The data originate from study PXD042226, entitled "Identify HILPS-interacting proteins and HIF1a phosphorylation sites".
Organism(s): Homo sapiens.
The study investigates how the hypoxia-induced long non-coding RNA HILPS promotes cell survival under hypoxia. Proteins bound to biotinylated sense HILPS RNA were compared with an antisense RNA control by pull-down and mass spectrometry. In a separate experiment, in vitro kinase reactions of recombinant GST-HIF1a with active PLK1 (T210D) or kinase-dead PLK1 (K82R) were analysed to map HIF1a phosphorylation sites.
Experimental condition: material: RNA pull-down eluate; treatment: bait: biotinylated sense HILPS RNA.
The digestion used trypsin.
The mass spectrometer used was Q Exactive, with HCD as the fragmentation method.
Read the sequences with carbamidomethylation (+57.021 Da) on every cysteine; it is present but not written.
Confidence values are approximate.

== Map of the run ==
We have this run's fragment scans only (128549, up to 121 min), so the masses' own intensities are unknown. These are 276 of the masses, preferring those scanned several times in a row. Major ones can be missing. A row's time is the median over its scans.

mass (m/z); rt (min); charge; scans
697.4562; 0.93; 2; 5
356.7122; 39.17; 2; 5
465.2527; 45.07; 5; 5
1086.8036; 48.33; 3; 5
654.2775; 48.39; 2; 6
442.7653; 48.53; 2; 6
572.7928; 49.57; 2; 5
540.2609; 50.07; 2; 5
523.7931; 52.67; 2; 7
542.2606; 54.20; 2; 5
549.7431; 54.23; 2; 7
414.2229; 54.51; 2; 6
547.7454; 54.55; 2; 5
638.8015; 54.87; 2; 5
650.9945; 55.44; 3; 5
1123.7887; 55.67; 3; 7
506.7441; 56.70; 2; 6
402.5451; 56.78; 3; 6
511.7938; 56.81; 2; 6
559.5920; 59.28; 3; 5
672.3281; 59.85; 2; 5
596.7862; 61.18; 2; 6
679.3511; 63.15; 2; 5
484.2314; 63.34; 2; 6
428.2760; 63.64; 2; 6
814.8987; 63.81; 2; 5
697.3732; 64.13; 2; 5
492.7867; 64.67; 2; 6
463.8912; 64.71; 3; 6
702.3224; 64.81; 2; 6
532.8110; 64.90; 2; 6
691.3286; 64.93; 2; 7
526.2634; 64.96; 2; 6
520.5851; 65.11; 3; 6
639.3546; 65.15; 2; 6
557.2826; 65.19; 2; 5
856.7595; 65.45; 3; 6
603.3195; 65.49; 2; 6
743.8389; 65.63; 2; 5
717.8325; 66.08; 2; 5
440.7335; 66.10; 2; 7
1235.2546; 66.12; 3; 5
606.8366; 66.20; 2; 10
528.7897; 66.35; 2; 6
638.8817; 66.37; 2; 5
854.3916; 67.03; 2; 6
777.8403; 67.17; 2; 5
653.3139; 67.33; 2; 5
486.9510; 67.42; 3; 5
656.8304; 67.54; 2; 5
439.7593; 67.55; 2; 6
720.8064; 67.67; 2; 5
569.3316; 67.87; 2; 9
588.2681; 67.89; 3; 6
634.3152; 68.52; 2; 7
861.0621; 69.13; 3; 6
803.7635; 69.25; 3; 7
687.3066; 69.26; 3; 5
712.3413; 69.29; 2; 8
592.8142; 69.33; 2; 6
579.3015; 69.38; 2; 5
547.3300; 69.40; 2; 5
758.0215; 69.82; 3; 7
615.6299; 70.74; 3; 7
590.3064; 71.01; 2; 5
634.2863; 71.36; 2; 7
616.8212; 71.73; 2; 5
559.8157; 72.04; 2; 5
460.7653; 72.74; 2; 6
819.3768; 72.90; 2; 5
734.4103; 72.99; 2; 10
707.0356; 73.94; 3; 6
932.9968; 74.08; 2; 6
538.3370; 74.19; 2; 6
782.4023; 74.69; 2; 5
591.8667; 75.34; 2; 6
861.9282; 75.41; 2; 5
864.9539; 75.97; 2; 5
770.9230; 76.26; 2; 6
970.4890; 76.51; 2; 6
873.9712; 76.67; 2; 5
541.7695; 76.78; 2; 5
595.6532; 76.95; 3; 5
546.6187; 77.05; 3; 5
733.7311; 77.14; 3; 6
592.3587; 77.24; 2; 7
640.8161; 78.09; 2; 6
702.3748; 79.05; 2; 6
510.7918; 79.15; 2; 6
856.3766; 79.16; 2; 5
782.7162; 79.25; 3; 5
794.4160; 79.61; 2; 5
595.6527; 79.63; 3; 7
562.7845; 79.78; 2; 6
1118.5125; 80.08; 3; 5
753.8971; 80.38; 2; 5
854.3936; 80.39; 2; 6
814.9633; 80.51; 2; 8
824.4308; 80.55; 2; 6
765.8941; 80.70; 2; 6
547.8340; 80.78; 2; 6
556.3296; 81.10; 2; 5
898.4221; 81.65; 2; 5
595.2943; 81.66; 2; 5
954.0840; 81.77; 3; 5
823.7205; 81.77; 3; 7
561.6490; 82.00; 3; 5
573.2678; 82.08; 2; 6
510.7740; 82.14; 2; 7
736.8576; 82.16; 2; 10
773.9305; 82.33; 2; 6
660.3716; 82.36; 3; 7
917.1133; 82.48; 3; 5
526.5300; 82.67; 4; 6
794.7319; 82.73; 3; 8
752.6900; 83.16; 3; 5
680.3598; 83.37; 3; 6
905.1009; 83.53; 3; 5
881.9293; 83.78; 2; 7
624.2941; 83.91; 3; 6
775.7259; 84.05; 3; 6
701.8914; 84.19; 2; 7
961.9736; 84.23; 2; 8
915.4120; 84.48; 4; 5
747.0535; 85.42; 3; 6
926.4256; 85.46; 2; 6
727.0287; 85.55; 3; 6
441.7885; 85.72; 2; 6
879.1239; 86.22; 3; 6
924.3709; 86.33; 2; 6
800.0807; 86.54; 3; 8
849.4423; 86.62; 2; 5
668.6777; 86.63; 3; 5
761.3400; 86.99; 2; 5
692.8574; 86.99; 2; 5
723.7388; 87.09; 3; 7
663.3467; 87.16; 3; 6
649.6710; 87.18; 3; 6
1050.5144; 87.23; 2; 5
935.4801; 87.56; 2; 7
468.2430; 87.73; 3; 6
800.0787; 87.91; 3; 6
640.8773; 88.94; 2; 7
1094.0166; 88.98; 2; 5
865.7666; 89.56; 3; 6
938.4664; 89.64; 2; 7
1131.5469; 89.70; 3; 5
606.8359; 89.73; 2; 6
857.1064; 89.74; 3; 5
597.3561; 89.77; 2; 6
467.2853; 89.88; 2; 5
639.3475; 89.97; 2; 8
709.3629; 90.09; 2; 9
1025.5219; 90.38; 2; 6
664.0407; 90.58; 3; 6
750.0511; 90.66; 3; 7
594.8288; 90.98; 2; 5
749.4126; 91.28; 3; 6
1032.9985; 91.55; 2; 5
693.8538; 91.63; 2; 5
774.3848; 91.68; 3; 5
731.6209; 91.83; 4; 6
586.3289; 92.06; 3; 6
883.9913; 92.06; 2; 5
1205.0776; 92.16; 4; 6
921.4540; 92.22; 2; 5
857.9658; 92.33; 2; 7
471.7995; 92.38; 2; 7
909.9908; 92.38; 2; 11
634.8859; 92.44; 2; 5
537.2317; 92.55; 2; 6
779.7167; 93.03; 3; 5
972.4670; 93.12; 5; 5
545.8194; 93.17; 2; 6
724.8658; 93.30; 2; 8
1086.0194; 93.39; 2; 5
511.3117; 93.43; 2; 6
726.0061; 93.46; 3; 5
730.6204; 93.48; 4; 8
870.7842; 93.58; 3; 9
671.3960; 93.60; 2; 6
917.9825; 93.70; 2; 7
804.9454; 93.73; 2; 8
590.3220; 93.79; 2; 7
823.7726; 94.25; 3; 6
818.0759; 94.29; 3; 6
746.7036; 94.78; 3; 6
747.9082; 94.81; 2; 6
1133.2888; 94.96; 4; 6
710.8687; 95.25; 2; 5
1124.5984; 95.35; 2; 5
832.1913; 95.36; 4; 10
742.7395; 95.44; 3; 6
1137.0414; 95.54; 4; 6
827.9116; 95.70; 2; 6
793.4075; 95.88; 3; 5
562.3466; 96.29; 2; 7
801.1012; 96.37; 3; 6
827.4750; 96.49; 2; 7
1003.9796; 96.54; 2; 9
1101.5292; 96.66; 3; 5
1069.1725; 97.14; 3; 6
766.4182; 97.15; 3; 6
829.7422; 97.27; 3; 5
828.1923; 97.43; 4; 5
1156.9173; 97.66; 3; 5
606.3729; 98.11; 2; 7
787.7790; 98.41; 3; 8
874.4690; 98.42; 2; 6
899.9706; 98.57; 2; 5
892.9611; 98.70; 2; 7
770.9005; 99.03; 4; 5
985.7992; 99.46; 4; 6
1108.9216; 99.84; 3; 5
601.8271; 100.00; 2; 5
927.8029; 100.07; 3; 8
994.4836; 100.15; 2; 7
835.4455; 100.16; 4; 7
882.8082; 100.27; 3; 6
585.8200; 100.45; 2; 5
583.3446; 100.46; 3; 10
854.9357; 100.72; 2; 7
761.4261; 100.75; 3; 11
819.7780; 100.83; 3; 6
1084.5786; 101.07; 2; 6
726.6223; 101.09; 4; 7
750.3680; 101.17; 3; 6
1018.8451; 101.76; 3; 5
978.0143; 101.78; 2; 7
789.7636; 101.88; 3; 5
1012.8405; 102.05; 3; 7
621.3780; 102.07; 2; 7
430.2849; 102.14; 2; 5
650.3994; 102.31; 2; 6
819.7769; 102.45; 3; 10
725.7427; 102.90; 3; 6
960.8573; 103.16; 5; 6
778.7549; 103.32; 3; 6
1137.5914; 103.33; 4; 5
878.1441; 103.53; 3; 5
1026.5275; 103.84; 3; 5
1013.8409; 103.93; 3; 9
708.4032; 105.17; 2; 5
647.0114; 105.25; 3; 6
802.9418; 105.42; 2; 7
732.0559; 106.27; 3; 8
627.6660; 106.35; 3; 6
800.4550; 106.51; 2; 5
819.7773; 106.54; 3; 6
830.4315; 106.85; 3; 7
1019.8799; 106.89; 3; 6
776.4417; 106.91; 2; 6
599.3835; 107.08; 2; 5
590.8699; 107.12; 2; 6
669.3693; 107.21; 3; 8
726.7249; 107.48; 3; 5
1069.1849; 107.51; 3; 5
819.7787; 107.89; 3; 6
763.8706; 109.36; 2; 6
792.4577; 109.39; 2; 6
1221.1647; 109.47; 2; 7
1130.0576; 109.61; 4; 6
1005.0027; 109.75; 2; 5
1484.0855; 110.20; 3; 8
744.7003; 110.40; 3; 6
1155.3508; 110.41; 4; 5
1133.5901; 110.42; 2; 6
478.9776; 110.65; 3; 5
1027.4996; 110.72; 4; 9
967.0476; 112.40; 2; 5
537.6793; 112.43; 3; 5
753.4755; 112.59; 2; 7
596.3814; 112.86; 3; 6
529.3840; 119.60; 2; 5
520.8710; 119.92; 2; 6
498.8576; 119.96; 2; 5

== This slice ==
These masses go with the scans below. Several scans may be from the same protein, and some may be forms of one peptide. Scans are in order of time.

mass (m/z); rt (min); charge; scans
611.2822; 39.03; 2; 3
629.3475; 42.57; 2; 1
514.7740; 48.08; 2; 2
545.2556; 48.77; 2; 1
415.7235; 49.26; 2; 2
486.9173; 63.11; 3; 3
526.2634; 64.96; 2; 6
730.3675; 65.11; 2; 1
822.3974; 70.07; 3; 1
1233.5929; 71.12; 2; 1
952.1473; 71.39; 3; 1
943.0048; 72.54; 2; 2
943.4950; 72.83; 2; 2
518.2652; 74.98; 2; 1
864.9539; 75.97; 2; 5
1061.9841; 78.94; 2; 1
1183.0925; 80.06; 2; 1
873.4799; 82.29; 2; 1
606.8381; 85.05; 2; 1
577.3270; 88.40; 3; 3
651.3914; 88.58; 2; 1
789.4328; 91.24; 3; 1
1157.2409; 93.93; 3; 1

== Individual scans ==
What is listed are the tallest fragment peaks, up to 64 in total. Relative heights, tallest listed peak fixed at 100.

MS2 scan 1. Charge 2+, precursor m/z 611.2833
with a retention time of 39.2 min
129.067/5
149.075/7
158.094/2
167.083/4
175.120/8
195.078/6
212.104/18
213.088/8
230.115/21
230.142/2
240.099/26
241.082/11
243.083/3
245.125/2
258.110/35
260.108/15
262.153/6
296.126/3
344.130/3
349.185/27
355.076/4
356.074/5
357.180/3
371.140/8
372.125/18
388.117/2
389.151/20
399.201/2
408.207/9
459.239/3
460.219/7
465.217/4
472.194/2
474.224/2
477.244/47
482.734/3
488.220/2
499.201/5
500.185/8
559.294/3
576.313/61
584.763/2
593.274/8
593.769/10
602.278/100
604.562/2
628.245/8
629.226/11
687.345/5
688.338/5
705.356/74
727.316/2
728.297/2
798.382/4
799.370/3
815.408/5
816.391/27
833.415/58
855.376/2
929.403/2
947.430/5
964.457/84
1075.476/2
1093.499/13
Interpretation: QEMQEVQSSR
Est. probability: 99%
Runners-up: none
From: Heterogeneous nuclear ribonucleoproteins A2/B1 (HNRNPA2B1, P22626)
Fragment assignments:
129.067/5 "none"
149.075/7 "none"
158.094/2 "y1-NH3+"
167.083/4 "none"
175.120/8 "y1+"
195.078/6 "none"
212.104/18 "none"
213.088/8 "none"
230.115/21 "a2+"
230.142/2 "none"
240.099/26 "b2-H2O+"
241.082/11 "b2-NH3+"
243.083/3 "none"
245.125/2 "y2-NH3+"
258.110/35 "b2+"
260.108/15 "int(MQ)"
262.153/6 "y2+"
296.126/3 "none"
344.130/3 "none"
349.185/27 "y3+"
355.076/4 "none"
356.074/5 "none"
357.180/3 "int(QEV)"
371.140/8 "b3-H2O+"
372.125/18 "b3-NH3+"
388.117/2 "none"
389.151/20 "b3+"
399.201/2 "none"
408.207/9 "y7-H2O++"
459.239/3 "y4-H2O+"
460.219/7 "y4-NH3+"
465.217/4 "none"
472.194/2 "none"
474.224/2 "y8-NH3++"
477.244/47 "y4+"
482.734/3 "y8++"
488.220/2 "int(MQEV)"
499.201/5 "b4-H2O+"
500.185/8 "b4-NH3+"
559.294/3 "none"
576.313/61 "y5+"
584.763/2 "none"
593.274/8 "none"
593.769/10 "none"
602.278/100 "precursor-H2O++"
604.562/2 "none"
628.245/8 "b5-H2O+"
629.226/11 "b5-NH3+"
687.345/5 "y6-H2O+"
688.338/5 "none"
705.356/74 "y6+"
727.316/2 "b6-H2O+"
728.297/2 "b6-NH3+"
798.382/4 "none"
799.370/3 "none"
815.408/5 "y7-H2O+"
816.391/27 "y7-NH3+"
833.415/58 "y7+"
855.376/2 "b7-H2O+"
929.403/2 "none"
947.430/5 "y8-NH3+"
964.457/84 "y8+"
1075.476/2 "none"
1093.499/13 "y9+"

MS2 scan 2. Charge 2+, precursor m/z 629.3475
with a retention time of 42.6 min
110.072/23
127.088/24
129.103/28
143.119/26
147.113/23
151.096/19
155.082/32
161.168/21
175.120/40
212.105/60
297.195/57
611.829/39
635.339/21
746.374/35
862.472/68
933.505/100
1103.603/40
Interpretation: GPGLAVQSGDKTK
Est. probability: 99%
Runners-up: none
From: RNA-binding protein 14 (RBM14, Q96PK6)
Fragment assignments:
110.072/23 "none"
127.088/24 "a2+"
129.103/28 "y1-H2O+"
143.119/26 "none"
147.113/23 "y1+"
151.096/19 "none"
155.082/32 "b2+"
161.168/21 "none"
175.120/40 "none"
212.105/60 "b3+"
297.195/57 "none"
611.829/39 "none"
635.339/21 "y6+"
746.374/35 "y7-NH3+"
862.472/68 "y8+"
933.505/100 "y9+"
1103.603/40 "y11+"

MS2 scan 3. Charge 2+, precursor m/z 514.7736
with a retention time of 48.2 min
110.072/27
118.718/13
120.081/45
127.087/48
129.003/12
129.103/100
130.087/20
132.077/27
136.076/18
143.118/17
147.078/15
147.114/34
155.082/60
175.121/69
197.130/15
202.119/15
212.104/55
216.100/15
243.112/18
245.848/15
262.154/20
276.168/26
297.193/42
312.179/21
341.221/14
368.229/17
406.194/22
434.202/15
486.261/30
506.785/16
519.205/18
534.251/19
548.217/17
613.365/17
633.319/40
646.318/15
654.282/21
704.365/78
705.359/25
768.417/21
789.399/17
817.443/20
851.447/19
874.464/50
Compared with scan 2, the neutral mass is about 229.15 Da lighter. The peaks in common include that scan's b2+, b3+ and y1+. Shifted by that mass: that scan's y6+ to 406.194 (y4+ here), y8+ to 633.319 (y6+ here), y9+ to 704.365 (y7+ here), y11+ to 874.464 (y9+ here).
Interpretation: GPGLAVQSGDK
Est. probability: 99%
Runners-up: none
From: RNA-binding protein 14 (RBM14, Q96PK6)
Fragment assignments:
110.072/27 "none"
118.718/13 "none"
120.081/45 "none"
127.087/48 "a2+"
129.003/12 "none"
129.103/100 "y1-H2O+"
130.087/20 "y1-NH3+"
132.077/27 "none"
136.076/18 "none"
143.118/17 "none"
147.078/15 "none"
147.114/34 "y1+"
155.082/60 "b2+"
175.121/69 "none"
197.130/15 "none"
202.119/15 "none"
212.104/55 "b3+"
216.100/15 "none"
243.112/18 "none"
245.848/15 "none"
262.154/20 "none"
276.168/26 "none"
297.193/42 "none"
312.179/21 "none"
341.221/14 "int(GLAV)"
368.229/17 "none"
406.194/22 "y4+"
434.202/15 "none"
486.261/30 "y10++"
506.785/16 "none"
519.205/18 "none"
534.251/19 "y5+"
548.217/17 "none"
613.365/17 "none"
633.319/40 "y6+"
646.318/15 "none"
654.282/21 "none"
704.365/78 "y7+"
705.359/25 "none"
768.417/21 "none"
789.399/17 "none"
817.443/20 "y8+"
851.447/19 "none"
874.464/50 "y9+"

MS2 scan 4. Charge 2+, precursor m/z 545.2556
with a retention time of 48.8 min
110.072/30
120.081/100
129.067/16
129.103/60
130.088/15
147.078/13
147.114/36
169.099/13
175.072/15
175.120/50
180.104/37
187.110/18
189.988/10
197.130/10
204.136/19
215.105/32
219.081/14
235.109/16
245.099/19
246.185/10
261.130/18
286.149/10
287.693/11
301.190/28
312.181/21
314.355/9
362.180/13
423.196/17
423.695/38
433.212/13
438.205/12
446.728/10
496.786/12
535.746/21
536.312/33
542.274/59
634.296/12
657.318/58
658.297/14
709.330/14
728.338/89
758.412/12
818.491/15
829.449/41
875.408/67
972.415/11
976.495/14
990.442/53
Interpretation: VDFADTEHR
Est. probability: 99%
Runners-up: none
From: RNA-binding protein 15 (RBM15, Q96T37)
Fragment assignments:
110.072/30 "Imm-H"
120.081/100 "Imm-F"
129.067/16 "none"
129.103/60 "none"
130.088/15 "none"
147.078/13 "none"
147.114/36 "none"
169.099/13 "none"
175.072/15 "none"
175.120/50 "y1+"
180.104/37 "none"
187.110/18 "a2+"
189.988/10 "none"
197.130/10 "none"
204.136/19 "none"
215.105/32 "b2+"
219.081/14 "none"
235.109/16 "none"
245.099/19 "none"
246.185/10 "none"
261.130/18 "none"
286.149/10 "none"
287.693/11 "none"
301.190/28 "none"
312.181/21 "y2+"
314.355/9 "none"
362.180/13 "none"
423.196/17 "none"
423.695/38 "none"
433.212/13 "b4+"
438.205/12 "y7++"
446.728/10 "none"
496.786/12 "none"
535.746/21 "none"
536.312/33 "none"
542.274/59 "y4+"
634.296/12 "none"
657.318/58 "none"
658.297/14 "none"
709.330/14 "none"
728.338/89 "y6+"
758.412/12 "none"
818.491/15 "none"
829.449/41 "none"
875.408/67 "y7+"
972.415/11 "none"
976.495/14 "none"
990.442/53 "y8+"

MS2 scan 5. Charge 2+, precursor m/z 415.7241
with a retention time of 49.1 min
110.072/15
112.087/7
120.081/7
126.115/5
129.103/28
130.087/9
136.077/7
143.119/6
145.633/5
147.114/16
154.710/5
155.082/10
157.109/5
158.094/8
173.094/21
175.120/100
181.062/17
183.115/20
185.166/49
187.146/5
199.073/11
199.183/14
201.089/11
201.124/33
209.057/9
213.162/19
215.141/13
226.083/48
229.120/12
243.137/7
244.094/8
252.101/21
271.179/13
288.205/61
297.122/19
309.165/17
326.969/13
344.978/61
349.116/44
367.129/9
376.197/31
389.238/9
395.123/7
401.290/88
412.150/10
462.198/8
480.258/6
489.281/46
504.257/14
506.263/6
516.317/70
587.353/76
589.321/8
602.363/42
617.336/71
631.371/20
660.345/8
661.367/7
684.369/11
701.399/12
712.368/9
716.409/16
Interpretation: ENADIIR
Est. probability: 99%
Runners-up: none
From: ATPase family AAA domain-containing protein 3A (ATAD3A, Q9NVI7) (or a close relative)
Fragment assignments:
110.072/15 "none"
112.087/7 "Imm-R-NH3"
120.081/7 "none"
126.115/5 "none"
129.103/28 "none"
130.087/9 "none"
136.077/7 "none"
143.119/6 "none"
145.633/5 "none"
147.114/16 "none"
154.710/5 "none"
155.082/10 "none"
157.109/5 "y1-H2O+"
158.094/8 "y1-NH3+"
173.094/21 "none"
175.120/100 "y1+"
181.062/17 "none"
183.115/20 "none"
185.166/49 "none"
187.146/5 "none"
199.073/11 "none"
199.183/14 "none"
201.089/11 "none"
201.124/33 "none"
209.057/9 "none"
213.162/19 "none"
215.141/13 "none"
226.083/48 "b2-H2O+"
229.120/12 "none"
243.137/7 "none"
244.094/8 "b2+"
252.101/21 "none"
271.179/13 "y2-NH3+"
288.205/61 "y2+"
297.122/19 "b3-H2O+"
309.165/17 "none"
326.969/13 "none"
344.978/61 "none"
349.116/44 "none"
367.129/9 "none"
376.197/31 "none"
389.238/9 "none"
395.123/7 "none"
401.290/88 "y3+"
412.150/10 "b4-H2O+"
462.198/8 "none"
480.258/6 "none"
489.281/46 "none"
504.257/14 "none"
506.263/6 "none"
516.317/70 "y4+"
587.353/76 "y5+"
589.321/8 "none"
602.363/42 "none"
617.336/71 "none"
631.371/20 "none"
660.345/8 "none"
661.367/7 "none"
684.369/11 "y6-NH3+"
701.399/12 "y6+"
712.368/9 "none"
716.409/16 "none"

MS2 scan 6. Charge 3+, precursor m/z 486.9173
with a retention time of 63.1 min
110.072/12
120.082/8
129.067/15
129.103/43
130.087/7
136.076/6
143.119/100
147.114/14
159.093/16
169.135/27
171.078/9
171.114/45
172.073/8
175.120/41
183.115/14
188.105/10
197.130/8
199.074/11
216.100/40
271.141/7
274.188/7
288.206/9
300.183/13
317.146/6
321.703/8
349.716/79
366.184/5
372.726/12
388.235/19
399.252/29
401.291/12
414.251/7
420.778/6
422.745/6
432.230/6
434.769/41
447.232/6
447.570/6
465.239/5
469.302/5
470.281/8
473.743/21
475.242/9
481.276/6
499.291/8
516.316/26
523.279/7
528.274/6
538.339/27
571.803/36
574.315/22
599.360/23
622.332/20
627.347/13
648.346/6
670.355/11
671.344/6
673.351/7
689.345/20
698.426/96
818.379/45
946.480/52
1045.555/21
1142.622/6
Interpretation: TNTPVKEDWNVR
Est. probability: 99%
Runners-up: none
From: General transcription factor II-I (GTF2I, P78347)
Fragment assignments:
110.072/12 "none"
120.082/8 "none"
129.067/15 "none"
129.103/43 "none"
130.087/7 "none"
136.076/6 "none"
143.119/100 "none"
147.114/14 "none"
159.093/16 "Imm-W"
169.135/27 "none"
171.078/9 "none"
171.114/45 "none"
172.073/8 "none"
175.120/41 "y1+"
183.115/14 "none"
188.105/10 "a2+"
197.130/8 "none"
199.074/11 "b2-NH3+"
216.100/40 "b2+"
271.141/7 "none"
274.188/7 "y2+"
288.206/9 "none"
300.183/13 "none"
317.146/6 "b3+"
321.703/8 "none"
349.716/79 "none"
366.184/5 "none"
372.726/12 "none"
388.235/19 "y3+"
399.252/29 "none"
401.291/12 "none"
414.251/7 "none"
420.778/6 "none"
422.745/6 "none"
432.230/6 "none"
434.769/41 "none"
447.232/6 "none"
447.570/6 "none"
465.239/5 "y7-NH3++"
469.302/5 "none"
470.281/8 "none"
473.743/21 "y7++"
475.242/9 "none"
481.276/6 "none"
499.291/8 "none"
516.316/26 "none"
523.279/7 "y8++"
528.274/6 "none"
538.339/27 "none"
571.803/36 "y9++"
574.315/22 "y4+"
599.360/23 "none"
622.332/20 "y10++"
627.347/13 "none"
648.346/6 "none"
670.355/11 "y11-H2O++"
671.344/6 "y5-H2O+"
673.351/7 "none"
689.345/20 "y5+"
698.426/96 "none"
818.379/45 "y6+"
946.480/52 "y7+"
1045.555/21 "y8+"
1142.622/6 "y9+"

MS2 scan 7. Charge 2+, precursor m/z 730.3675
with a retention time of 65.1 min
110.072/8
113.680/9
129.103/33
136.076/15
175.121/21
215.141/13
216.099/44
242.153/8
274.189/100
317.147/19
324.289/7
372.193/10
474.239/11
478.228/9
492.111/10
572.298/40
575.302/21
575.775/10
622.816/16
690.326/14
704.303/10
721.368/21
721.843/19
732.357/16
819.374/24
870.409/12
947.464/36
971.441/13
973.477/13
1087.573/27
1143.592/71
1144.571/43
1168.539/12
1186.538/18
Compared with scan 6, the neutral mass is about 0.99 Da heavier. The peaks in common include that scan's b2+, b3+, y1+ and y2+. Moved by the same mass, divided by the ion's charge: that scan's y4+ to 575.302, y5+ to 690.326, y6+ to 819.374, y7+ to 947.464, y7++ to 474.239.
Interpretation: TNTPVKEDWN[Deamidated]VR
Est. probability: 99%
Runners-up: none
From: General transcription factor II-I (GTF2I, P78347)
Fragment assignments:
110.072/8 "none"
113.680/9 "none"
129.103/33 "none"
136.076/15 "none"
175.121/21 "y1+"
215.141/13 "none"
216.099/44 "b2+"
242.153/8 "none"
274.189/100 "y2+"
317.147/19 "b3+"
324.289/7 "none"
372.193/10 "y3-NH3+"
474.239/11 "y7++"
478.228/9 "none"
492.111/10 "none"
572.298/40 "y9++"
575.302/21 "y4+"
575.775/10 "none"
622.816/16 "y10++"
690.326/14 "y5+"
704.303/10 "none"
721.368/21 "precursor-H2O++"
721.843/19 "precursor-NH3++"
732.357/16 "none"
819.374/24 "y6+"
870.409/12 "none"
947.464/36 "y7+"
971.441/13 "none"
973.477/13 "none"
1087.573/27 "none"
1143.592/71 "y9+"
1144.571/43 "none"
1168.539/12 "b10-H2O+"
1186.538/18 "b10+"

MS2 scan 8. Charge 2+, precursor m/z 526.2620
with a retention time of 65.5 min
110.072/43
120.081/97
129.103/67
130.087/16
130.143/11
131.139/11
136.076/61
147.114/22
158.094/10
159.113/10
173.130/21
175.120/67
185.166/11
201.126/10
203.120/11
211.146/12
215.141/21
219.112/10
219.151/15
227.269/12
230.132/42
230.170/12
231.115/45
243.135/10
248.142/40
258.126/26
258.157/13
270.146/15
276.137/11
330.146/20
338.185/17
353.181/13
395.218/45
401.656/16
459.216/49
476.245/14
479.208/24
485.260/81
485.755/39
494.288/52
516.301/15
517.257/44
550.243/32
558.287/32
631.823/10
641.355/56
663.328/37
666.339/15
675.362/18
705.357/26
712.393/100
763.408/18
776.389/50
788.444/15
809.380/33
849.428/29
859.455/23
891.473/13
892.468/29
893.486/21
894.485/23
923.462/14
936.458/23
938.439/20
Interpretation: QFAFVHM[Oxidation]R
Est. probability: 99%
Runners-up: none
From: RNA-binding protein 14 (RBM14, Q96PK6)
Fragment assignments:
110.072/43 "Imm-H"
120.081/97 "Imm-F"
129.103/67 "none"
130.087/16 "none"
130.143/11 "none"
131.139/11 "none"
136.076/61 "none"
147.114/22 "none"
158.094/10 "y1-NH3+"
159.113/10 "none"
173.130/21 "none"
175.120/67 "y1+"
185.166/11 "none"
201.126/10 "none"
203.120/11 "none"
211.146/12 "none"
215.141/21 "none"
219.112/10 "none"
219.151/15 "none"
227.269/12 "none"
230.132/42 "none"
230.170/12 "none"
231.115/45 "none"
243.135/10 "none"
248.142/40 "a2+"
258.126/26 "b2-H2O+"
258.157/13 "y2-CH4SO+"
270.146/15 "none"
276.137/11 "b2+"
330.146/20 "b3-NH3+"
338.185/17 "none"
353.181/13 "y5++"
395.218/45 "y3-CH4SO+"
401.656/16 "none"
459.216/49 "y3+"
476.245/14 "none"
479.208/24 "none"
485.260/81 "none"
485.755/39 "none"
494.288/52 "y4-CH4SO+"
516.301/15 "none"
517.257/44 "precursor-H2O++"
550.243/32 "none"
558.287/32 "y4+"
631.823/10 "none"
641.355/56 "y5-CH4SO+"
663.328/37 "none"
666.339/15 "none"
675.362/18 "none"
705.357/26 "y5+"
712.393/100 "y6-CH4SO+"
763.408/18 "none"
776.389/50 "y6+"
788.444/15 "none"
809.380/33 "none"
849.428/29 "none"
859.455/23 "none"
891.473/13 "none"
892.468/29 "none"
893.486/21 "none"
894.485/23 "none"
923.462/14 "y7+"
936.458/23 "none"
938.439/20 "none"

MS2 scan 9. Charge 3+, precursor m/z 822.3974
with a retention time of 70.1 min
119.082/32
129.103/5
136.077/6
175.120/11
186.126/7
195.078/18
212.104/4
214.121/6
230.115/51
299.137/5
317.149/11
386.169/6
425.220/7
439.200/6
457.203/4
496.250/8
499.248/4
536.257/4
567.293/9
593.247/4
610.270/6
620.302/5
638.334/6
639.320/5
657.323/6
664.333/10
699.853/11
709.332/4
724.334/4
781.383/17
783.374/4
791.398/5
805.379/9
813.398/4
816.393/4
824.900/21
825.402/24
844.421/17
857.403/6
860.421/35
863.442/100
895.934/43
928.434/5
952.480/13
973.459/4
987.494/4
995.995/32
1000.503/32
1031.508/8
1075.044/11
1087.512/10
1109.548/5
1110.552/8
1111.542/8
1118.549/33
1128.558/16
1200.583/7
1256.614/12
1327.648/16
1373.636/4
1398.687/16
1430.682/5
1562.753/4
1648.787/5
Interpretation: TQSSASLAASYAAQQHPQAAASYR
Est. probability: 90%
Runners-up: none
From: RNA-binding protein 14 (RBM14, Q96PK6)
Fragment assignments:
119.082/32 "none"
129.103/5 "none"
136.077/6 "Imm-Y"
175.120/11 "y1+"
186.126/7 "none"
195.078/18 "none"
212.104/4 "b2-H2O+"
214.121/6 "int(AAA)"
230.115/51 "b2+"
299.137/5 "b3-H2O+"
317.149/11 "b3+"
386.169/6 "b4-H2O+"
425.220/7 "y3+"
439.200/6 "none"
457.203/4 "b5-H2O+"
496.250/8 "y4+"
499.248/4 "none"
536.257/4 "none"
567.293/9 "y5+"
593.247/4 "none"
610.270/6 "none"
620.302/5 "y11-NH3++"
638.334/6 "y6+"
639.320/5 "none"
657.323/6 "b7-H2O+"
664.333/10 "y12++"
699.853/11 "y13++"
709.332/4 "none"
724.334/4 "none"
781.383/17 "y14++"
783.374/4 "none"
791.398/5 "none"
805.379/9 "none"
813.398/4 "none"
816.393/4 "precursor-H2O+++"
824.900/21 "y15++"
825.402/24 "y15++ 13C"
844.421/17 "none"
857.403/6 "none"
860.421/35 "y16++"
863.442/100 "y8+"
895.934/43 "y17++"
928.434/5 "none"
952.480/13 "y18++"
973.459/4 "none"
987.494/4 "y19-NH3++"
995.995/32 "y19++"
1000.503/32 "y9+"
1031.508/8 "y20++"
1075.044/11 "y21++"
1087.512/10 "none"
1109.548/5 "y22-H2O++"
1110.552/8 "y10-H2O+"
1111.542/8 "y10-NH3+"
1118.549/33 "y22++"
1128.558/16 "y10+"
1200.583/7 "none"
1256.614/12 "y11+"
1327.648/16 "y12+"
1373.636/4 "none"
1398.687/16 "y13+"
1430.682/5 "none"
1562.753/4 "none"
1648.787/5 "y15+"

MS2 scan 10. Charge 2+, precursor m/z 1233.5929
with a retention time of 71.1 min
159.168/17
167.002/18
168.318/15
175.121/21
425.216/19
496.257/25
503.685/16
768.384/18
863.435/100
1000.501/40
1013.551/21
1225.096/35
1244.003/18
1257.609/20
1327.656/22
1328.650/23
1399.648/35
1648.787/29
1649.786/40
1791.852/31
Interpretation: TQSSASLAASYAAQQ[Deamidated]HPQAAASYR
Est. probability: 45%
Runners-up: TQSSASLAASYAAQ[Deamidated]QHPQAAASYR (40%)
From: RNA-binding protein 14 (RBM14, Q96PK6)
Fragment assignments (top candidate):
159.168/17 "none"
167.002/18 "none"
168.318/15 "none"
175.121/21 "y1+"
425.216/19 "y3+"
496.257/25 "y4+"
503.685/16 "none"
768.384/18 "none"
863.435/100 "y8+"
1000.501/40 "y9+"
1013.551/21 "none"
1225.096/35 "precursor-NH3++"
1244.003/18 "none"
1257.609/20 "y11+"
1327.656/22 "none"
1328.650/23 "y12+"
1399.648/35 "none"
1648.787/29 "none"
1649.786/40 "y15+"
1791.852/31 "y17+"

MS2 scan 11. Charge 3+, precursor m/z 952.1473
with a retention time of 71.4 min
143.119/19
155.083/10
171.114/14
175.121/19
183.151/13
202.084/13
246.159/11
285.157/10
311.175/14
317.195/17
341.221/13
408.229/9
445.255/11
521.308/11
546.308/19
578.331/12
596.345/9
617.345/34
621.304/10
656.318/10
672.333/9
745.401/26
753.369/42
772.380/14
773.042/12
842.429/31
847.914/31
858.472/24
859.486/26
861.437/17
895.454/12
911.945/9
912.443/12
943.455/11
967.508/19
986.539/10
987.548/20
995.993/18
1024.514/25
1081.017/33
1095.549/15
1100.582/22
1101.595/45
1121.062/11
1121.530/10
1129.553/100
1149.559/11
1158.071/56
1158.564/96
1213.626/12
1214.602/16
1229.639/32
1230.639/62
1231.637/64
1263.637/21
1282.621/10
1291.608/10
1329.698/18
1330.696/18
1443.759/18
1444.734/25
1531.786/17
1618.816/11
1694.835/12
Interpretation: not identified

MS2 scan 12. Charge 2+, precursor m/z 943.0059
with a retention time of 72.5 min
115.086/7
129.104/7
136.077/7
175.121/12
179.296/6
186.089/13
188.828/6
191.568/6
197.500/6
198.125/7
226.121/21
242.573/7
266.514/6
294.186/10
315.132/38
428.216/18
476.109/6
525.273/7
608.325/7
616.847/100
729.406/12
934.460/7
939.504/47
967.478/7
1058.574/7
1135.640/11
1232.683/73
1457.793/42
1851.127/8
Interpretation: ANELPQPPVPEPANAGKR
Est. probability: 90%
Runners-up: none
From: General transcription factor II-I (GTF2I, P78347)
Fragment assignments:
115.086/7 "none"
129.104/7 "none"
136.077/7 "none"
175.121/12 "y1+"
179.296/6 "none"
186.089/13 "b2+"
188.828/6 "none"
191.568/6 "none"
197.500/6 "none"
198.125/7 "int(PQ-CO)"
226.121/21 "int(PQ)"
242.573/7 "none"
266.514/6 "none"
294.186/10 "int(PPV)"
315.132/38 "b3+"
428.216/18 "b4+"
476.109/6 "none"
525.273/7 "b5+"
608.325/7 "y12-NH3++"
616.847/100 "y12++"
729.406/12 "y14++"
934.460/7 "none"
939.504/47 "y9+"
967.478/7 "none"
1058.574/7 "none"
1135.640/11 "y11+"
1232.683/73 "y12+"
1457.793/42 "y14+"
1851.127/8 "none"

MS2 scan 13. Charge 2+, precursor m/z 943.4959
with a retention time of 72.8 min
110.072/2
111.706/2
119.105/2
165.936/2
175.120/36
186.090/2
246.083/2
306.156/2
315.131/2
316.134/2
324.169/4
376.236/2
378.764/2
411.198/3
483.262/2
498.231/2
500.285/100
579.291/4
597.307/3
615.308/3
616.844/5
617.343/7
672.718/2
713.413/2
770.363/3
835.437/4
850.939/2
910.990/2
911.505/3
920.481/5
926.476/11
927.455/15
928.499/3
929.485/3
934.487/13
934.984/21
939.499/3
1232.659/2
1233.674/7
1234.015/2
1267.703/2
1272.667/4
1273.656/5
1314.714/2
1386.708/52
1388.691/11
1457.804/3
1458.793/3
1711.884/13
Interpretation: unknown

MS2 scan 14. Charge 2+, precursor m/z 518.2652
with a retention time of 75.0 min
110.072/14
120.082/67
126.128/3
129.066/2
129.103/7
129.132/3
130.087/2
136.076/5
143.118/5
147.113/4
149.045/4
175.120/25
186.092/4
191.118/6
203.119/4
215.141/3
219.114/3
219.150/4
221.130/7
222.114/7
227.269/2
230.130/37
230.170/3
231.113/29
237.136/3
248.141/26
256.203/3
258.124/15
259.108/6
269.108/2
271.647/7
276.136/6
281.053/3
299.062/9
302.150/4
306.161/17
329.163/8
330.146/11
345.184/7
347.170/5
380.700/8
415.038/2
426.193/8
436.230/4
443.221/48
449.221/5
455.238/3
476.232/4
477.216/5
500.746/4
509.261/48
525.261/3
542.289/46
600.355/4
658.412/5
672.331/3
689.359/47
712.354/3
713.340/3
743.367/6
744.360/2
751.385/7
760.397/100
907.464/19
Against scan 8, this peptide measures about 15.99 Da lighter. Recurring here: scan 8's b2+ and y1+. Moved by the same mass, divided by the ion's charge: that scan's y3+ to 443.221, y4+ to 542.289, y5+ to 689.359, y5++ to 345.184, y6+ to 760.397.
Interpretation: QFAFVHMR
Est. probability: 99%
Runners-up: none
From: RNA-binding protein 14 (RBM14, Q96PK6)
Fragment assignments:
110.072/14 "Imm-H"
120.082/67 "Imm-F"
126.128/3 "none"
129.066/2 "none"
129.103/7 "none"
129.132/3 "none"
130.087/2 "none"
136.076/5 "none"
143.118/5 "none"
147.113/4 "none"
149.045/4 "none"
175.120/25 "y1+"
186.092/4 "none"
191.118/6 "int(FA-CO)"
203.119/4 "none"
215.141/3 "none"
219.114/3 "int(FA)"
219.150/4 "none"
221.130/7 "none"
222.114/7 "none"
227.269/2 "none"
230.130/37 "none"
230.170/3 "none"
231.113/29 "none"
237.136/3 "int(VH)"
248.141/26 "a2+"
256.203/3 "none"
258.124/15 "b2-H2O+"
259.108/6 "b2-NH3+"
269.108/2 "int(HM)"
271.647/7 "y4++"
276.136/6 "b2+"
281.053/3 "none"
299.062/9 "none"
302.150/4 "none"
306.161/17 "y2+"
329.163/8 "b3-H2O+"
330.146/11 "b3-NH3+"
345.184/7 "y5++"
347.170/5 "b3+"
380.700/8 "y6++"
415.038/2 "none"
426.193/8 "y3-NH3+"
436.230/4 "none"
443.221/48 "y3+"
449.221/5 "none"
455.238/3 "none"
476.232/4 "b4-H2O+"
477.216/5 "b4-NH3+"
500.746/4 "none"
509.261/48 "precursor-H2O++"
525.261/3 "y4-NH3+"
542.289/46 "y4+"
600.355/4 "none"
658.412/5 "none"
672.331/3 "y5-NH3+"
689.359/47 "y5+"
712.354/3 "b6-H2O+"
713.340/3 "b6-NH3+"
743.367/6 "y6-NH3+"
744.360/2 "none"
751.385/7 "none"
760.397/100 "y6+"
907.464/19 "y7+"

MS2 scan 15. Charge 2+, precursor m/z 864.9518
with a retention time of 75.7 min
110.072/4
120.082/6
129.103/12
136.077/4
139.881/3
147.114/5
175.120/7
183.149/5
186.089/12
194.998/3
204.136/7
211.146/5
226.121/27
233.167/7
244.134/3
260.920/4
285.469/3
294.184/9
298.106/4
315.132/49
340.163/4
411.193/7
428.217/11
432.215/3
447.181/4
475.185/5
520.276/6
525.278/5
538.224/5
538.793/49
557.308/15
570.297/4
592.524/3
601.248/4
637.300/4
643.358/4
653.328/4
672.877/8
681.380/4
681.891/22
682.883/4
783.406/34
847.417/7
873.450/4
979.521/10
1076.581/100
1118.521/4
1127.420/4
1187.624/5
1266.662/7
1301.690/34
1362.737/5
Relative to scan 12, this peptide measures about 156.11 Da lighter. The peaks in common include that scan's b2+, b3+ and b4+. Shifted by that mass, divided by the ion's charge: that scan's y9+ to 783.406 (y8+ here), y11+ to 979.521 (y10+ here), y12+ to 1076.581 (y11+ here), y12++ to 538.793 (y11++ here), y14+ to 1301.690 (y13+ here).
Interpretation: ANELPQPPVPEPANAGK
Est. probability: 99%
Runners-up: none
From: General transcription factor II-I (GTF2I, P78347)
Fragment assignments:
110.072/4 "none"
120.082/6 "none"
129.103/12 "y1-H2O+"
136.077/4 "none"
139.881/3 "none"
147.114/5 "y1+"
175.120/7 "none"
183.149/5 "int(LP-CO)"
186.089/12 "b2+"
194.998/3 "none"
204.136/7 "y2+"
211.146/5 "int(LP)"
226.121/27 "int(PQ)"
233.167/7 "none"
244.134/3 "none"
260.920/4 "none"
285.469/3 "none"
294.184/9 "int(PPV)"
298.106/4 "b3-NH3+"
315.132/49 "b3+"
340.163/4 "none"
411.193/7 "b4-NH3+"
428.217/11 "b4+"
432.215/3 "none"
447.181/4 "none"
475.185/5 "none"
520.276/6 "int(PPVPE)"
525.278/5 "none"
538.224/5 "none"
538.793/49 "y11++"
557.308/15 "y6+"
570.297/4 "none"
592.524/3 "none"
601.248/4 "none"
637.300/4 "none"
643.358/4 "none"
653.328/4 "b6+"
672.877/8 "none"
681.380/4 "none"
681.891/22 "none"
682.883/4 "none"
783.406/34 "y8+"
847.417/7 "none"
873.450/4 "none"
979.521/10 "y10+"
1076.581/100 "y11+"
1118.521/4 "none"
1127.420/4 "none"
1187.624/5 "y12-NH3+"
1266.662/7 "none"
1301.690/34 "y13+"
1362.737/5 "none"

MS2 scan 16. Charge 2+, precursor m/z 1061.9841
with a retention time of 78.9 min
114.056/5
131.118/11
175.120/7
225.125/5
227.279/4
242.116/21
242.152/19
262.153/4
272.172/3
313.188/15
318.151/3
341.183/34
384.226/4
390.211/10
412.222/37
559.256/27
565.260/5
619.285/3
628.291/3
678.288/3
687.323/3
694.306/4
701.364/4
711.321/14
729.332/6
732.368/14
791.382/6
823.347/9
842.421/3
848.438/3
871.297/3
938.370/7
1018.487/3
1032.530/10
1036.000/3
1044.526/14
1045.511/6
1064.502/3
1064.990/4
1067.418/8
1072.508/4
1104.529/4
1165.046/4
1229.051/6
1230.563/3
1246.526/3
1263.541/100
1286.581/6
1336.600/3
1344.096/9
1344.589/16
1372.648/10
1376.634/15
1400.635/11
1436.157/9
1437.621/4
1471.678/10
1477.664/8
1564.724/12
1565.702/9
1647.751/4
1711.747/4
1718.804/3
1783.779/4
Interpretation: [Acetyl]-AQVAM[Oxidation]STLPVEDEESSESR
Est. probability: 99%
Runners-up: none
From: General transcription factor II-I (GTF2I, P78347)
Fragment assignments:
114.056/5 "b1+"
131.118/11 "none"
175.120/7 "y1+"
225.125/5 "none"
227.279/4 "none"
242.116/21 "b2+"
242.152/19 "none"
262.153/4 "y2+"
272.172/3 "none"
313.188/15 "a3+"
318.151/3 "int(VAM[Oxidation])"
341.183/34 "b3+"
384.226/4 "a4+"
390.211/10 "none"
412.222/37 "b4+"
559.256/27 "b5+"
565.260/5 "y5+"
619.285/3 "none"
628.291/3 "none"
678.288/3 "none"
687.323/3 "none"
694.306/4 "y6+"
701.364/4 "none"
711.321/14 "none"
729.332/6 "b7-H2O+"
732.368/14 "none"
791.382/6 "none"
823.347/9 "y7+"
842.421/3 "b8-H2O+"
848.438/3 "none"
871.297/3 "none"
938.370/7 "y8+"
1018.487/3 "none"
1032.530/10 "none"
1036.000/3 "none"
1044.526/14 "none"
1045.511/6 "none"
1064.502/3 "none"
1064.990/4 "none"
1067.418/8 "y9+"
1072.508/4 "none"
1104.529/4 "none"
1165.046/4 "none"
1229.051/6 "none"
1230.563/3 "none"
1246.526/3 "y11-NH3+"
1263.541/100 "y11+"
1286.581/6 "none"
1336.600/3 "none"
1344.096/9 "none"
1344.589/16 "none"
1372.648/10 "none"
1376.634/15 "y12+"
1400.635/11 "none"
1436.157/9 "none"
1437.621/4 "none"
1471.678/10 "none"
1477.664/8 "y13+"
1564.724/12 "y14+"
1565.702/9 "none"
1647.751/4 "y15-CH4SO+"
1711.747/4 "y15+"
1718.804/3 "none"
1783.779/4 "none"

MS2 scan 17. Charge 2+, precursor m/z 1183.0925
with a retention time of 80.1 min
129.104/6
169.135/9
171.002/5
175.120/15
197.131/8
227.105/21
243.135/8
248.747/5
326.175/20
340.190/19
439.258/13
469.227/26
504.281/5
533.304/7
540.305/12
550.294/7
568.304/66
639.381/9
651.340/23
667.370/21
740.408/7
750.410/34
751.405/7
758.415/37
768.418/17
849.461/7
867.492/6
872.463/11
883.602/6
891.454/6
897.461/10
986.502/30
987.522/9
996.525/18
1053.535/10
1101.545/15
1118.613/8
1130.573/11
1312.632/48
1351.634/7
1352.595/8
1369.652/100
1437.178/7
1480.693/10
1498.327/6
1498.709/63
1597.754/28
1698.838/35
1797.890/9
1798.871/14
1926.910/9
Interpretation: VPEIEVTVEGPNN[Deamidated]NNPQTSAVR
Est. probability: 90%
Runners-up: none
From: General transcription factor II-I (GTF2I, P78347)
Fragment assignments:
129.104/6 "none"
169.135/9 "a2+"
171.002/5 "none"
175.120/15 "y1+"
197.131/8 "b2+"
227.105/21 "int(PE)"
243.135/8 "int(EI)"
248.747/5 "none"
326.175/20 "b3+"
340.190/19 "int(PEI)"
439.258/13 "b4+"
469.227/26 "none"
504.281/5 "none"
533.304/7 "y5+"
540.305/12 "a5+"
550.294/7 "b5-H2O+"
568.304/66 "b5+"
639.381/9 "none"
651.340/23 "none"
667.370/21 "b6+"
740.408/7 "y7-H2O+"
750.410/34 "b7-H2O+"
751.405/7 "none"
758.415/37 "y7+"
768.418/17 "b7+"
849.461/7 "b8-H2O+"
867.492/6 "b8+"
872.463/11 "y8+"
883.602/6 "none"
891.454/6 "none"
897.461/10 "none"
986.502/30 "y9+"
987.522/9 "none"
996.525/18 "b9+"
1053.535/10 "b10+"
1101.545/15 "y10+"
1118.613/8 "none"
1130.573/11 "none"
1312.632/48 "y12+"
1351.634/7 "y13-H2O+"
1352.595/8 "y13-NH3+"
1369.652/100 "y13+"
1437.178/7 "none"
1480.693/10 "y14-H2O+"
1498.327/6 "none"
1498.709/63 "y14+"
1597.754/28 "y15+"
1698.838/35 "y16+"
1797.890/9 "y17+"
1798.871/14 "none"
1926.910/9 "y18+"

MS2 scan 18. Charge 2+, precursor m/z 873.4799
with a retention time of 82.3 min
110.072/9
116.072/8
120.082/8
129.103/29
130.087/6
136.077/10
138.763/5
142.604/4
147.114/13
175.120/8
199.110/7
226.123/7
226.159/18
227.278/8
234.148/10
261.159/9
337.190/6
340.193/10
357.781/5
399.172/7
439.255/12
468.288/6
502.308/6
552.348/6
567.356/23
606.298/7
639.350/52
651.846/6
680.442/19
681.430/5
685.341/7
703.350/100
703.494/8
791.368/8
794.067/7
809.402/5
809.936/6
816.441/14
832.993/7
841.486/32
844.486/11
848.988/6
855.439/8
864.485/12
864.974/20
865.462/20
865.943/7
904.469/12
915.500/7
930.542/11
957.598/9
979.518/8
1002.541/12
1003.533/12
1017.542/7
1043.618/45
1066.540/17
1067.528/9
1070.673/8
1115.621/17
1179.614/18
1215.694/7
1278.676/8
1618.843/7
Interpretation: KPELVISYLPPGM[Oxidation]ASK
Est. probability: 98%
Runners-up: none
From: General transcription factor II-I (GTF2I, P78347)
Fragment assignments:
110.072/9 "none"
116.072/8 "none"
120.082/8 "none"
129.103/29 "y1-H2O+"
130.087/6 "y1-NH3+"
136.077/10 "Imm-Y"
138.763/5 "none"
142.604/4 "none"
147.114/13 "y1+"
175.120/8 "none"
199.110/7 "none"
226.123/7 "none"
226.159/18 "b2+"
227.278/8 "none"
234.148/10 "y2+"
261.159/9 "none"
337.190/6 "b3-H2O+"
340.193/10 "int(PEL)"
357.781/5 "none"
399.172/7 "int(PPGM[Oxidation])"
439.255/12 "none"
468.288/6 "b4+"
502.308/6 "none"
552.348/6 "int(PELVI)"
567.356/23 "b5+"
606.298/7 "y6+"
639.350/52 "y7-CH4SO+"
651.846/6 "none"
680.442/19 "b6+"
681.430/5 "none"
685.341/7 "y7-H2O+"
703.350/100 "y7+"
703.494/8 "none"
791.368/8 "none"
794.067/7 "none"
809.402/5 "none"
809.936/6 "none"
816.441/14 "y8+"
832.993/7 "none"
841.486/32 "precursor-CH4SO++"
844.486/11 "none"
848.988/6 "none"
855.439/8 "none"
864.485/12 "precursor-H2O++"
864.974/20 "precursor-NH3++"
865.462/20 "none"
865.943/7 "none"
904.469/12 "none"
915.500/7 "y9-CH4SO+"
930.542/11 "b8+"
957.598/9 "none"
979.518/8 "y9+"
1002.541/12 "y10-CH4SO+"
1003.533/12 "none"
1017.542/7 "none"
1043.618/45 "b9+"
1066.540/17 "y10+"
1067.528/9 "none"
1070.673/8 "none"
1115.621/17 "y11-CH4SO+"
1179.614/18 "y11+"
1215.694/7 "none"
1278.676/8 "y12+"
1618.843/7 "none"

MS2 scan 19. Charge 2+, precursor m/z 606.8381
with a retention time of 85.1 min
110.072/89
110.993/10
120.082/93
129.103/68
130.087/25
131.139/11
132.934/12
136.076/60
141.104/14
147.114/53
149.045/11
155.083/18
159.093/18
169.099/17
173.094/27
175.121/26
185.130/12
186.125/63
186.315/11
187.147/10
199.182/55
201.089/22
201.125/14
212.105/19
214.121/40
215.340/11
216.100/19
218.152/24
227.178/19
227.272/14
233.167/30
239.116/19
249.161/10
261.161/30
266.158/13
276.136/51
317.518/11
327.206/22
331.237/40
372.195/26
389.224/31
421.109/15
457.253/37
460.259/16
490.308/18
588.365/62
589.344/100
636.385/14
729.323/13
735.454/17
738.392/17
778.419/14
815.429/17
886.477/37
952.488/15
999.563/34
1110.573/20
Interpretation: NVLAASSIYFK
Est. probability: 98%
Runners-up: none
From: Hypermethylated in cancer 2 protein (HIC2, Q96JB3) (or a close relative)
Fragment assignments:
110.072/89 "none"
110.993/10 "none"
120.082/93 "Imm-F"
129.103/68 "y1-H2O+"
130.087/25 "y1-NH3+"
131.139/11 "none"
132.934/12 "none"
136.076/60 "Imm-Y"
141.104/14 "none"
147.114/53 "y1+"
149.045/11 "none"
155.083/18 "none"
159.093/18 "none"
169.099/17 "none"
173.094/27 "none"
175.121/26 "none"
185.130/12 "none"
186.125/63 "a2+"
186.315/11 "none"
187.147/10 "none"
199.182/55 "none"
201.089/22 "none"
201.125/14 "none"
212.105/19 "none"
214.121/40 "b2+"
215.340/11 "none"
216.100/19 "none"
218.152/24 "none"
227.178/19 "none"
227.272/14 "none"
233.167/30 "none"
239.116/19 "none"
249.161/10 "none"
261.161/30 "none"
266.158/13 "none"
276.136/51 "none"
317.518/11 "none"
327.206/22 "b3+"
331.237/40 "none"
372.195/26 "none"
389.224/31 "none"
421.109/15 "none"
457.253/37 "y3+"
460.259/16 "none"
490.308/18 "none"
588.365/62 "none"
589.344/100 "none"
636.385/14 "none"
729.323/13 "none"
735.454/17 "none"
738.392/17 "none"
778.419/14 "none"
815.429/17 "y7+"
886.477/37 "y8+"
952.488/15 "none"
999.563/34 "y9+"
1110.573/20 "none"

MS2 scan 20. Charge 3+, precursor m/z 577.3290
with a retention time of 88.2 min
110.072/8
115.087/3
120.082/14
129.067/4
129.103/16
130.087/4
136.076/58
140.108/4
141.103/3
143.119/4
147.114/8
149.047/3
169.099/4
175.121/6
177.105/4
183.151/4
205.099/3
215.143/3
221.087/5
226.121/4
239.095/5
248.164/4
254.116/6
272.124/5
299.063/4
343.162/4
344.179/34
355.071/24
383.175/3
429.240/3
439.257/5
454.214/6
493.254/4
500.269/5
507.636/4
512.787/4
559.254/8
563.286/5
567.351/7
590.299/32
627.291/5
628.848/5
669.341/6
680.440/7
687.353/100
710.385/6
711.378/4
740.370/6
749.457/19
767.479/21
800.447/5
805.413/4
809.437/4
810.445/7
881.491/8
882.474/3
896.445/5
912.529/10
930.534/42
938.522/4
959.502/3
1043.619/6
Compared with scan 18, this peptide measures about 15.98 Da lighter. Recurring here: that scan's b5+, b6+, b8+, b9+ and y1+. Shifted by that mass: that scan's y7+ to 687.353, y8+ to 800.447.
Interpretation: KPELVISYLPPGMASK
Est. probability: 99%
Runners-up: none
From: General transcription factor II-I (GTF2I, P78347)
Fragment assignments:
110.072/8 "none"
115.087/3 "none"
120.082/14 "none"
129.067/4 "none"
129.103/16 "y1-H2O+"
130.087/4 "y1-NH3+"
136.076/58 "Imm-Y"
140.108/4 "none"
141.103/3 "none"
143.119/4 "none"
147.114/8 "y1+"
149.047/3 "none"
169.099/4 "b3-H2O++"
175.121/6 "none"
177.105/4 "none"
183.151/4 "none"
205.099/3 "none"
215.143/3 "none"
221.087/5 "none"
226.121/4 "none"
239.095/5 "none"
248.164/4 "none"
254.116/6 "none"
272.124/5 "none"
299.063/4 "none"
343.162/4 "none"
344.179/34 "y7++"
355.071/24 "none"
383.175/3 "int(PPGM)"
429.240/3 "none"
439.257/5 "int(PELV)"
454.214/6 "int(PPGMA)"
493.254/4 "y5+"
500.269/5 "none"
507.636/4 "none"
512.787/4 "none"
559.254/8 "none"
563.286/5 "none"
567.351/7 "b5+"
590.299/32 "y6+"
627.291/5 "none"
628.848/5 "none"
669.341/6 "y7-H2O+"
680.440/7 "b6+"
687.353/100 "y7+"
710.385/6 "none"
711.378/4 "none"
740.370/6 "none"
749.457/19 "b7-H2O+"
767.479/21 "b7+"
800.447/5 "y8+"
805.413/4 "none"
809.437/4 "none"
810.445/7 "none"
881.491/8 "none"
882.474/3 "none"
896.445/5 "none"
912.529/10 "b8-H2O+"
930.534/42 "b8+"
938.522/4 "none"
959.502/3 "none"
1043.619/6 "b9+"

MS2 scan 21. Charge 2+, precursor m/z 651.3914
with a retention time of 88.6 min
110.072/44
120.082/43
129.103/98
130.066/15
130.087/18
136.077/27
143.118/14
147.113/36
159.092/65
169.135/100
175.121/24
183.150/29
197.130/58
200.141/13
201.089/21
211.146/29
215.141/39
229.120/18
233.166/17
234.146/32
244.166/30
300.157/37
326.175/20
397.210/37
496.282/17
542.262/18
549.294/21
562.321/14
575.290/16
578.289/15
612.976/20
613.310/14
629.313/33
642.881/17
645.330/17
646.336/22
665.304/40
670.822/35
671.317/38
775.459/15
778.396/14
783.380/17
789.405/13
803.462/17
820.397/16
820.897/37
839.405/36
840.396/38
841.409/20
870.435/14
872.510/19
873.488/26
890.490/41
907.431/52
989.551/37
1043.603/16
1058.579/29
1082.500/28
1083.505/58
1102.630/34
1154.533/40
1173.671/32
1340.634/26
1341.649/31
Interpretation: KALVDILSEVSK
Est. probability: 99%
Runners-up: none
From: Myb-binding protein 1A (MYBBP1A, Q9BQG0)
Fragment assignments:
110.072/44 "none"
120.082/43 "none"
129.103/98 "y1-H2O+"
130.066/15 "none"
130.087/18 "y1-NH3+"
136.077/27 "none"
143.118/14 "none"
147.113/36 "y1+"
159.092/65 "none"
169.135/100 "none"
175.121/24 "none"
183.150/29 "none"
197.130/58 "none"
200.141/13 "b2+"
201.089/21 "none"
211.146/29 "none"
215.141/39 "none"
229.120/18 "none"
233.166/17 "none"
234.146/32 "y2+"
244.166/30 "none"
300.157/37 "none"
326.175/20 "none"
397.210/37 "none"
496.282/17 "none"
542.262/18 "none"
549.294/21 "y5+"
562.321/14 "none"
575.290/16 "none"
578.289/15 "none"
612.976/20 "none"
613.310/14 "none"
629.313/33 "none"
642.881/17 "precursor-NH3++"
645.330/17 "none"
646.336/22 "none"
665.304/40 "none"
670.822/35 "none"
671.317/38 "none"
775.459/15 "y7+"
778.396/14 "none"
783.380/17 "none"
789.405/13 "none"
803.462/17 "none"
820.397/16 "none"
820.897/37 "none"
839.405/36 "none"
840.396/38 "none"
841.409/20 "none"
870.435/14 "none"
872.510/19 "none"
873.488/26 "none"
890.490/41 "y8+"
907.431/52 "none"
989.551/37 "y9+"
1043.603/16 "none"
1058.579/29 "none"
1082.500/28 "none"
1083.505/58 "none"
1102.630/34 "y10+"
1154.533/40 "none"
1173.671/32 "y11+"
1340.634/26 "none"
1341.649/31 "none"

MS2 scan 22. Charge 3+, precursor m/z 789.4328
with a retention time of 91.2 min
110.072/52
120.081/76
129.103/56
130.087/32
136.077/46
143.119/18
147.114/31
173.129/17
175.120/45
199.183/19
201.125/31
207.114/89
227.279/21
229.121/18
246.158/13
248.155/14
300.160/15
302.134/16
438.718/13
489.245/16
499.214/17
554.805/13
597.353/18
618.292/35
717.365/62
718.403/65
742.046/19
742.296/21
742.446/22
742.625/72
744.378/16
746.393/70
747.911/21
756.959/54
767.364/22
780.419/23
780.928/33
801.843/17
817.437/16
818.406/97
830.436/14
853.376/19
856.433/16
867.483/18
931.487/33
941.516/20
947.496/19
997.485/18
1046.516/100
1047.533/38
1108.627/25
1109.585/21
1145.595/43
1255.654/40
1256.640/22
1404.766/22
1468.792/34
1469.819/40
Interpretation: SFGELVHKPLLVDLTVEEGQR
Est. probability: 99%
Runners-up: none
From: Mitogen-activated protein kinase kinase kinase kinase 4 (MAP4K4, O95819)
Fragment assignments:
110.072/52 "Imm-H"
120.081/76 "Imm-F"
129.103/56 "none"
130.087/32 "none"
136.077/46 "none"
143.119/18 "none"
147.114/31 "none"
173.129/17 "int(TV-CO)"
175.120/45 "y1+"
199.183/19 "none"
201.125/31 "int(TV)"
207.114/89 "a2+"
227.279/21 "none"
229.121/18 "int(DL)"
246.158/13 "none"
248.155/14 "none"
300.160/15 "none"
302.134/16 "none"
438.718/13 "none"
489.245/16 "y4+"
499.214/17 "none"
554.805/13 "b10++"
597.353/18 "none"
618.292/35 "y5+"
717.365/62 "y6+"
718.403/65 "b13++"
742.046/19 "none"
742.296/21 "none"
742.446/22 "none"
742.625/72 "none"
744.378/16 "none"
746.393/70 "none"
747.911/21 "none"
756.959/54 "none"
767.364/22 "none"
780.419/23 "none"
780.928/33 "none"
801.843/17 "none"
817.437/16 "none"
818.406/97 "y7+"
830.436/14 "none"
853.376/19 "none"
856.433/16 "none"
867.483/18 "y15++"
931.487/33 "y8+"
941.516/20 "none"
947.496/19 "none"
997.485/18 "none"
1046.516/100 "y9+"
1047.533/38 "none"
1108.627/25 "b10+"
1109.585/21 "none"
1145.595/43 "y10+"
1255.654/40 "none"
1256.640/22 "none"
1404.766/22 "none"
1468.792/34 "y13+"
1469.819/40 "none"

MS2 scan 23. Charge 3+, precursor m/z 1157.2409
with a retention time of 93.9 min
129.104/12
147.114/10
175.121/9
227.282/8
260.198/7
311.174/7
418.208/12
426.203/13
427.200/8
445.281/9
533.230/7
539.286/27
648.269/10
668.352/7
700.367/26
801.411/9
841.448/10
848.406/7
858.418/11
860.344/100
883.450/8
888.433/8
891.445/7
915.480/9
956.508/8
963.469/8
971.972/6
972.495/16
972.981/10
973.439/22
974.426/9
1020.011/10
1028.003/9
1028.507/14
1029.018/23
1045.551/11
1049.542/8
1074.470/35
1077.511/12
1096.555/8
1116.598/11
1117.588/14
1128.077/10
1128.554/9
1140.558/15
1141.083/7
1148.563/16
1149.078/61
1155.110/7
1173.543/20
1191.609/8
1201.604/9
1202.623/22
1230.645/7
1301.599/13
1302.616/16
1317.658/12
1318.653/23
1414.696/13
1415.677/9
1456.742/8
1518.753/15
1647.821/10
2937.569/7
Interpretation: KIN[Deamidated]SSPNVNTTASGVEDLNIIQVTIPDDDNER
Est. probability: 45%
Runners-up: KINSSPN[Deamidated]VNTTASGVEDLNIIQVTIPDDDNER (40%)
From: General transcription factor II-I (GTF2I, P78347)
Fragment assignments (top candidate):
129.104/12 "none"
147.114/10 "none"
175.121/9 "y1+"
227.282/8 "none"
260.198/7 "none"
311.174/7 "int(PNV)"
418.208/12 "y3+"
426.203/13 "none"
427.200/8 "none"
445.281/9 "none"
533.230/7 "y4+"
539.286/27 "none"
648.269/10 "y5+"
668.352/7 "none"
700.367/26 "none"
801.411/9 "none"
841.448/10 "b8+"
848.406/7 "none"
858.418/11 "b17++"
860.344/100 "y7+"
883.450/8 "none"
888.433/8 "none"
891.445/7 "none"
915.480/9 "none"
956.508/8 "none"
963.469/8 "b19-NH3++"
971.972/6 "b19++"
972.495/16 "none"
972.981/10 "none"
973.439/22 "y8+"
974.426/9 "none"
1020.011/10 "b20-NH3++"
1028.003/9 "none"
1028.507/14 "b20++"
1029.018/23 "b20++ 13C"
1045.551/11 "none"
1049.542/8 "y18++"
1074.470/35 "y9+"
1077.511/12 "none"
1096.555/8 "none"
1116.598/11 "none"
1117.588/14 "none"
1128.077/10 "none"
1128.554/9 "none"
1140.558/15 "b11-NH3+"
1141.083/7 "none"
1148.563/16 "y21-NH3++"
1149.078/61 "b22++"
1155.110/7 "none"
1173.543/20 "y10+"
1191.609/8 "none"
1201.604/9 "none"
1202.623/22 "none"
1230.645/7 "none"
1301.599/13 "y11+"
1302.616/16 "none"
1317.658/12 "none"
1318.653/23 "none"
1414.696/13 "y12+"
1415.677/9 "none"
1456.742/8 "none"
1518.753/15 "none"
1647.821/10 "none"
2937.569/7 "none"

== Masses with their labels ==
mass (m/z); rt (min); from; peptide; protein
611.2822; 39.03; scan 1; QEMQEVQSSR; HNRNPA2B1
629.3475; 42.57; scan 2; GPGLAVQSGDKTK; RBM14
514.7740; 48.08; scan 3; GPGLAVQSGDK; RBM14
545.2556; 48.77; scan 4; VDFADTEHR; RBM15
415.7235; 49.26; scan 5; ENADIIR; ATAD3A (or a close relative)
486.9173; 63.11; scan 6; TNTPVKEDWNVR; GTF2I
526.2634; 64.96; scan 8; QFAFVHM[Oxidation]R; RBM14
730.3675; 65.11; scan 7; TNTPVKEDWN[Deamidated]VR; GTF2I
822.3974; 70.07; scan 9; TQSSASLAASYAAQQHPQAAASYR; RBM14
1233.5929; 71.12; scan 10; TQSSASLAASYAAQQ[Deamidated]HPQAAASYR (site uncertain); RBM14
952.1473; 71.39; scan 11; unknown; -
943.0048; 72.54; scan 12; ANELPQPPVPEPANAGKR; GTF2I
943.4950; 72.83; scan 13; unknown; -
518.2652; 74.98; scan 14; QFAFVHMR; RBM14
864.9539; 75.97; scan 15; ANELPQPPVPEPANAGK; GTF2I
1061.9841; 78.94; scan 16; [Acetyl]-AQVAM[Oxidation]STLPVEDEESSESR; GTF2I
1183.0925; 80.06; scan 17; VPEIEVTVEGPNN[Deamidated]NNPQTSAVR; GTF2I
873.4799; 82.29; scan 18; KPELVISYLPPGM[Oxidation]ASK; GTF2I
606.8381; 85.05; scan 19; NVLAASSIYFK; HIC2 (or a close relative)
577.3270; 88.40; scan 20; KPELVISYLPPGMASK; GTF2I
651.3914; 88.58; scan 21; KALVDILSEVSK; MYBBP1A
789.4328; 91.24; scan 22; SFGELVHKPLLVDLTVEEGQR; MAP4K4
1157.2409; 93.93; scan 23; KIN[Deamidated]SSPNVNTTASGVEDLNIIQVTIPDDDNER (site uncertain); GTF2I

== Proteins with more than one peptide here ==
- Scans 2, 3, 8, 9, 10 and 14: 4 peptides of RNA-binding protein 14 (RBM14, Q96PK6). These scans cover residues 36-43, 154-166 and 518-541 of its 669 residues.
- Scans 6, 7, 12, 15, 16, 17, 18, 20 and 23: 7 peptides of General transcription factor II-I (GTF2I, P78347). These scans cover residues 2-20, 327-344, 556-567, 645-660, 681-702 and 827-858 of its 998 residues.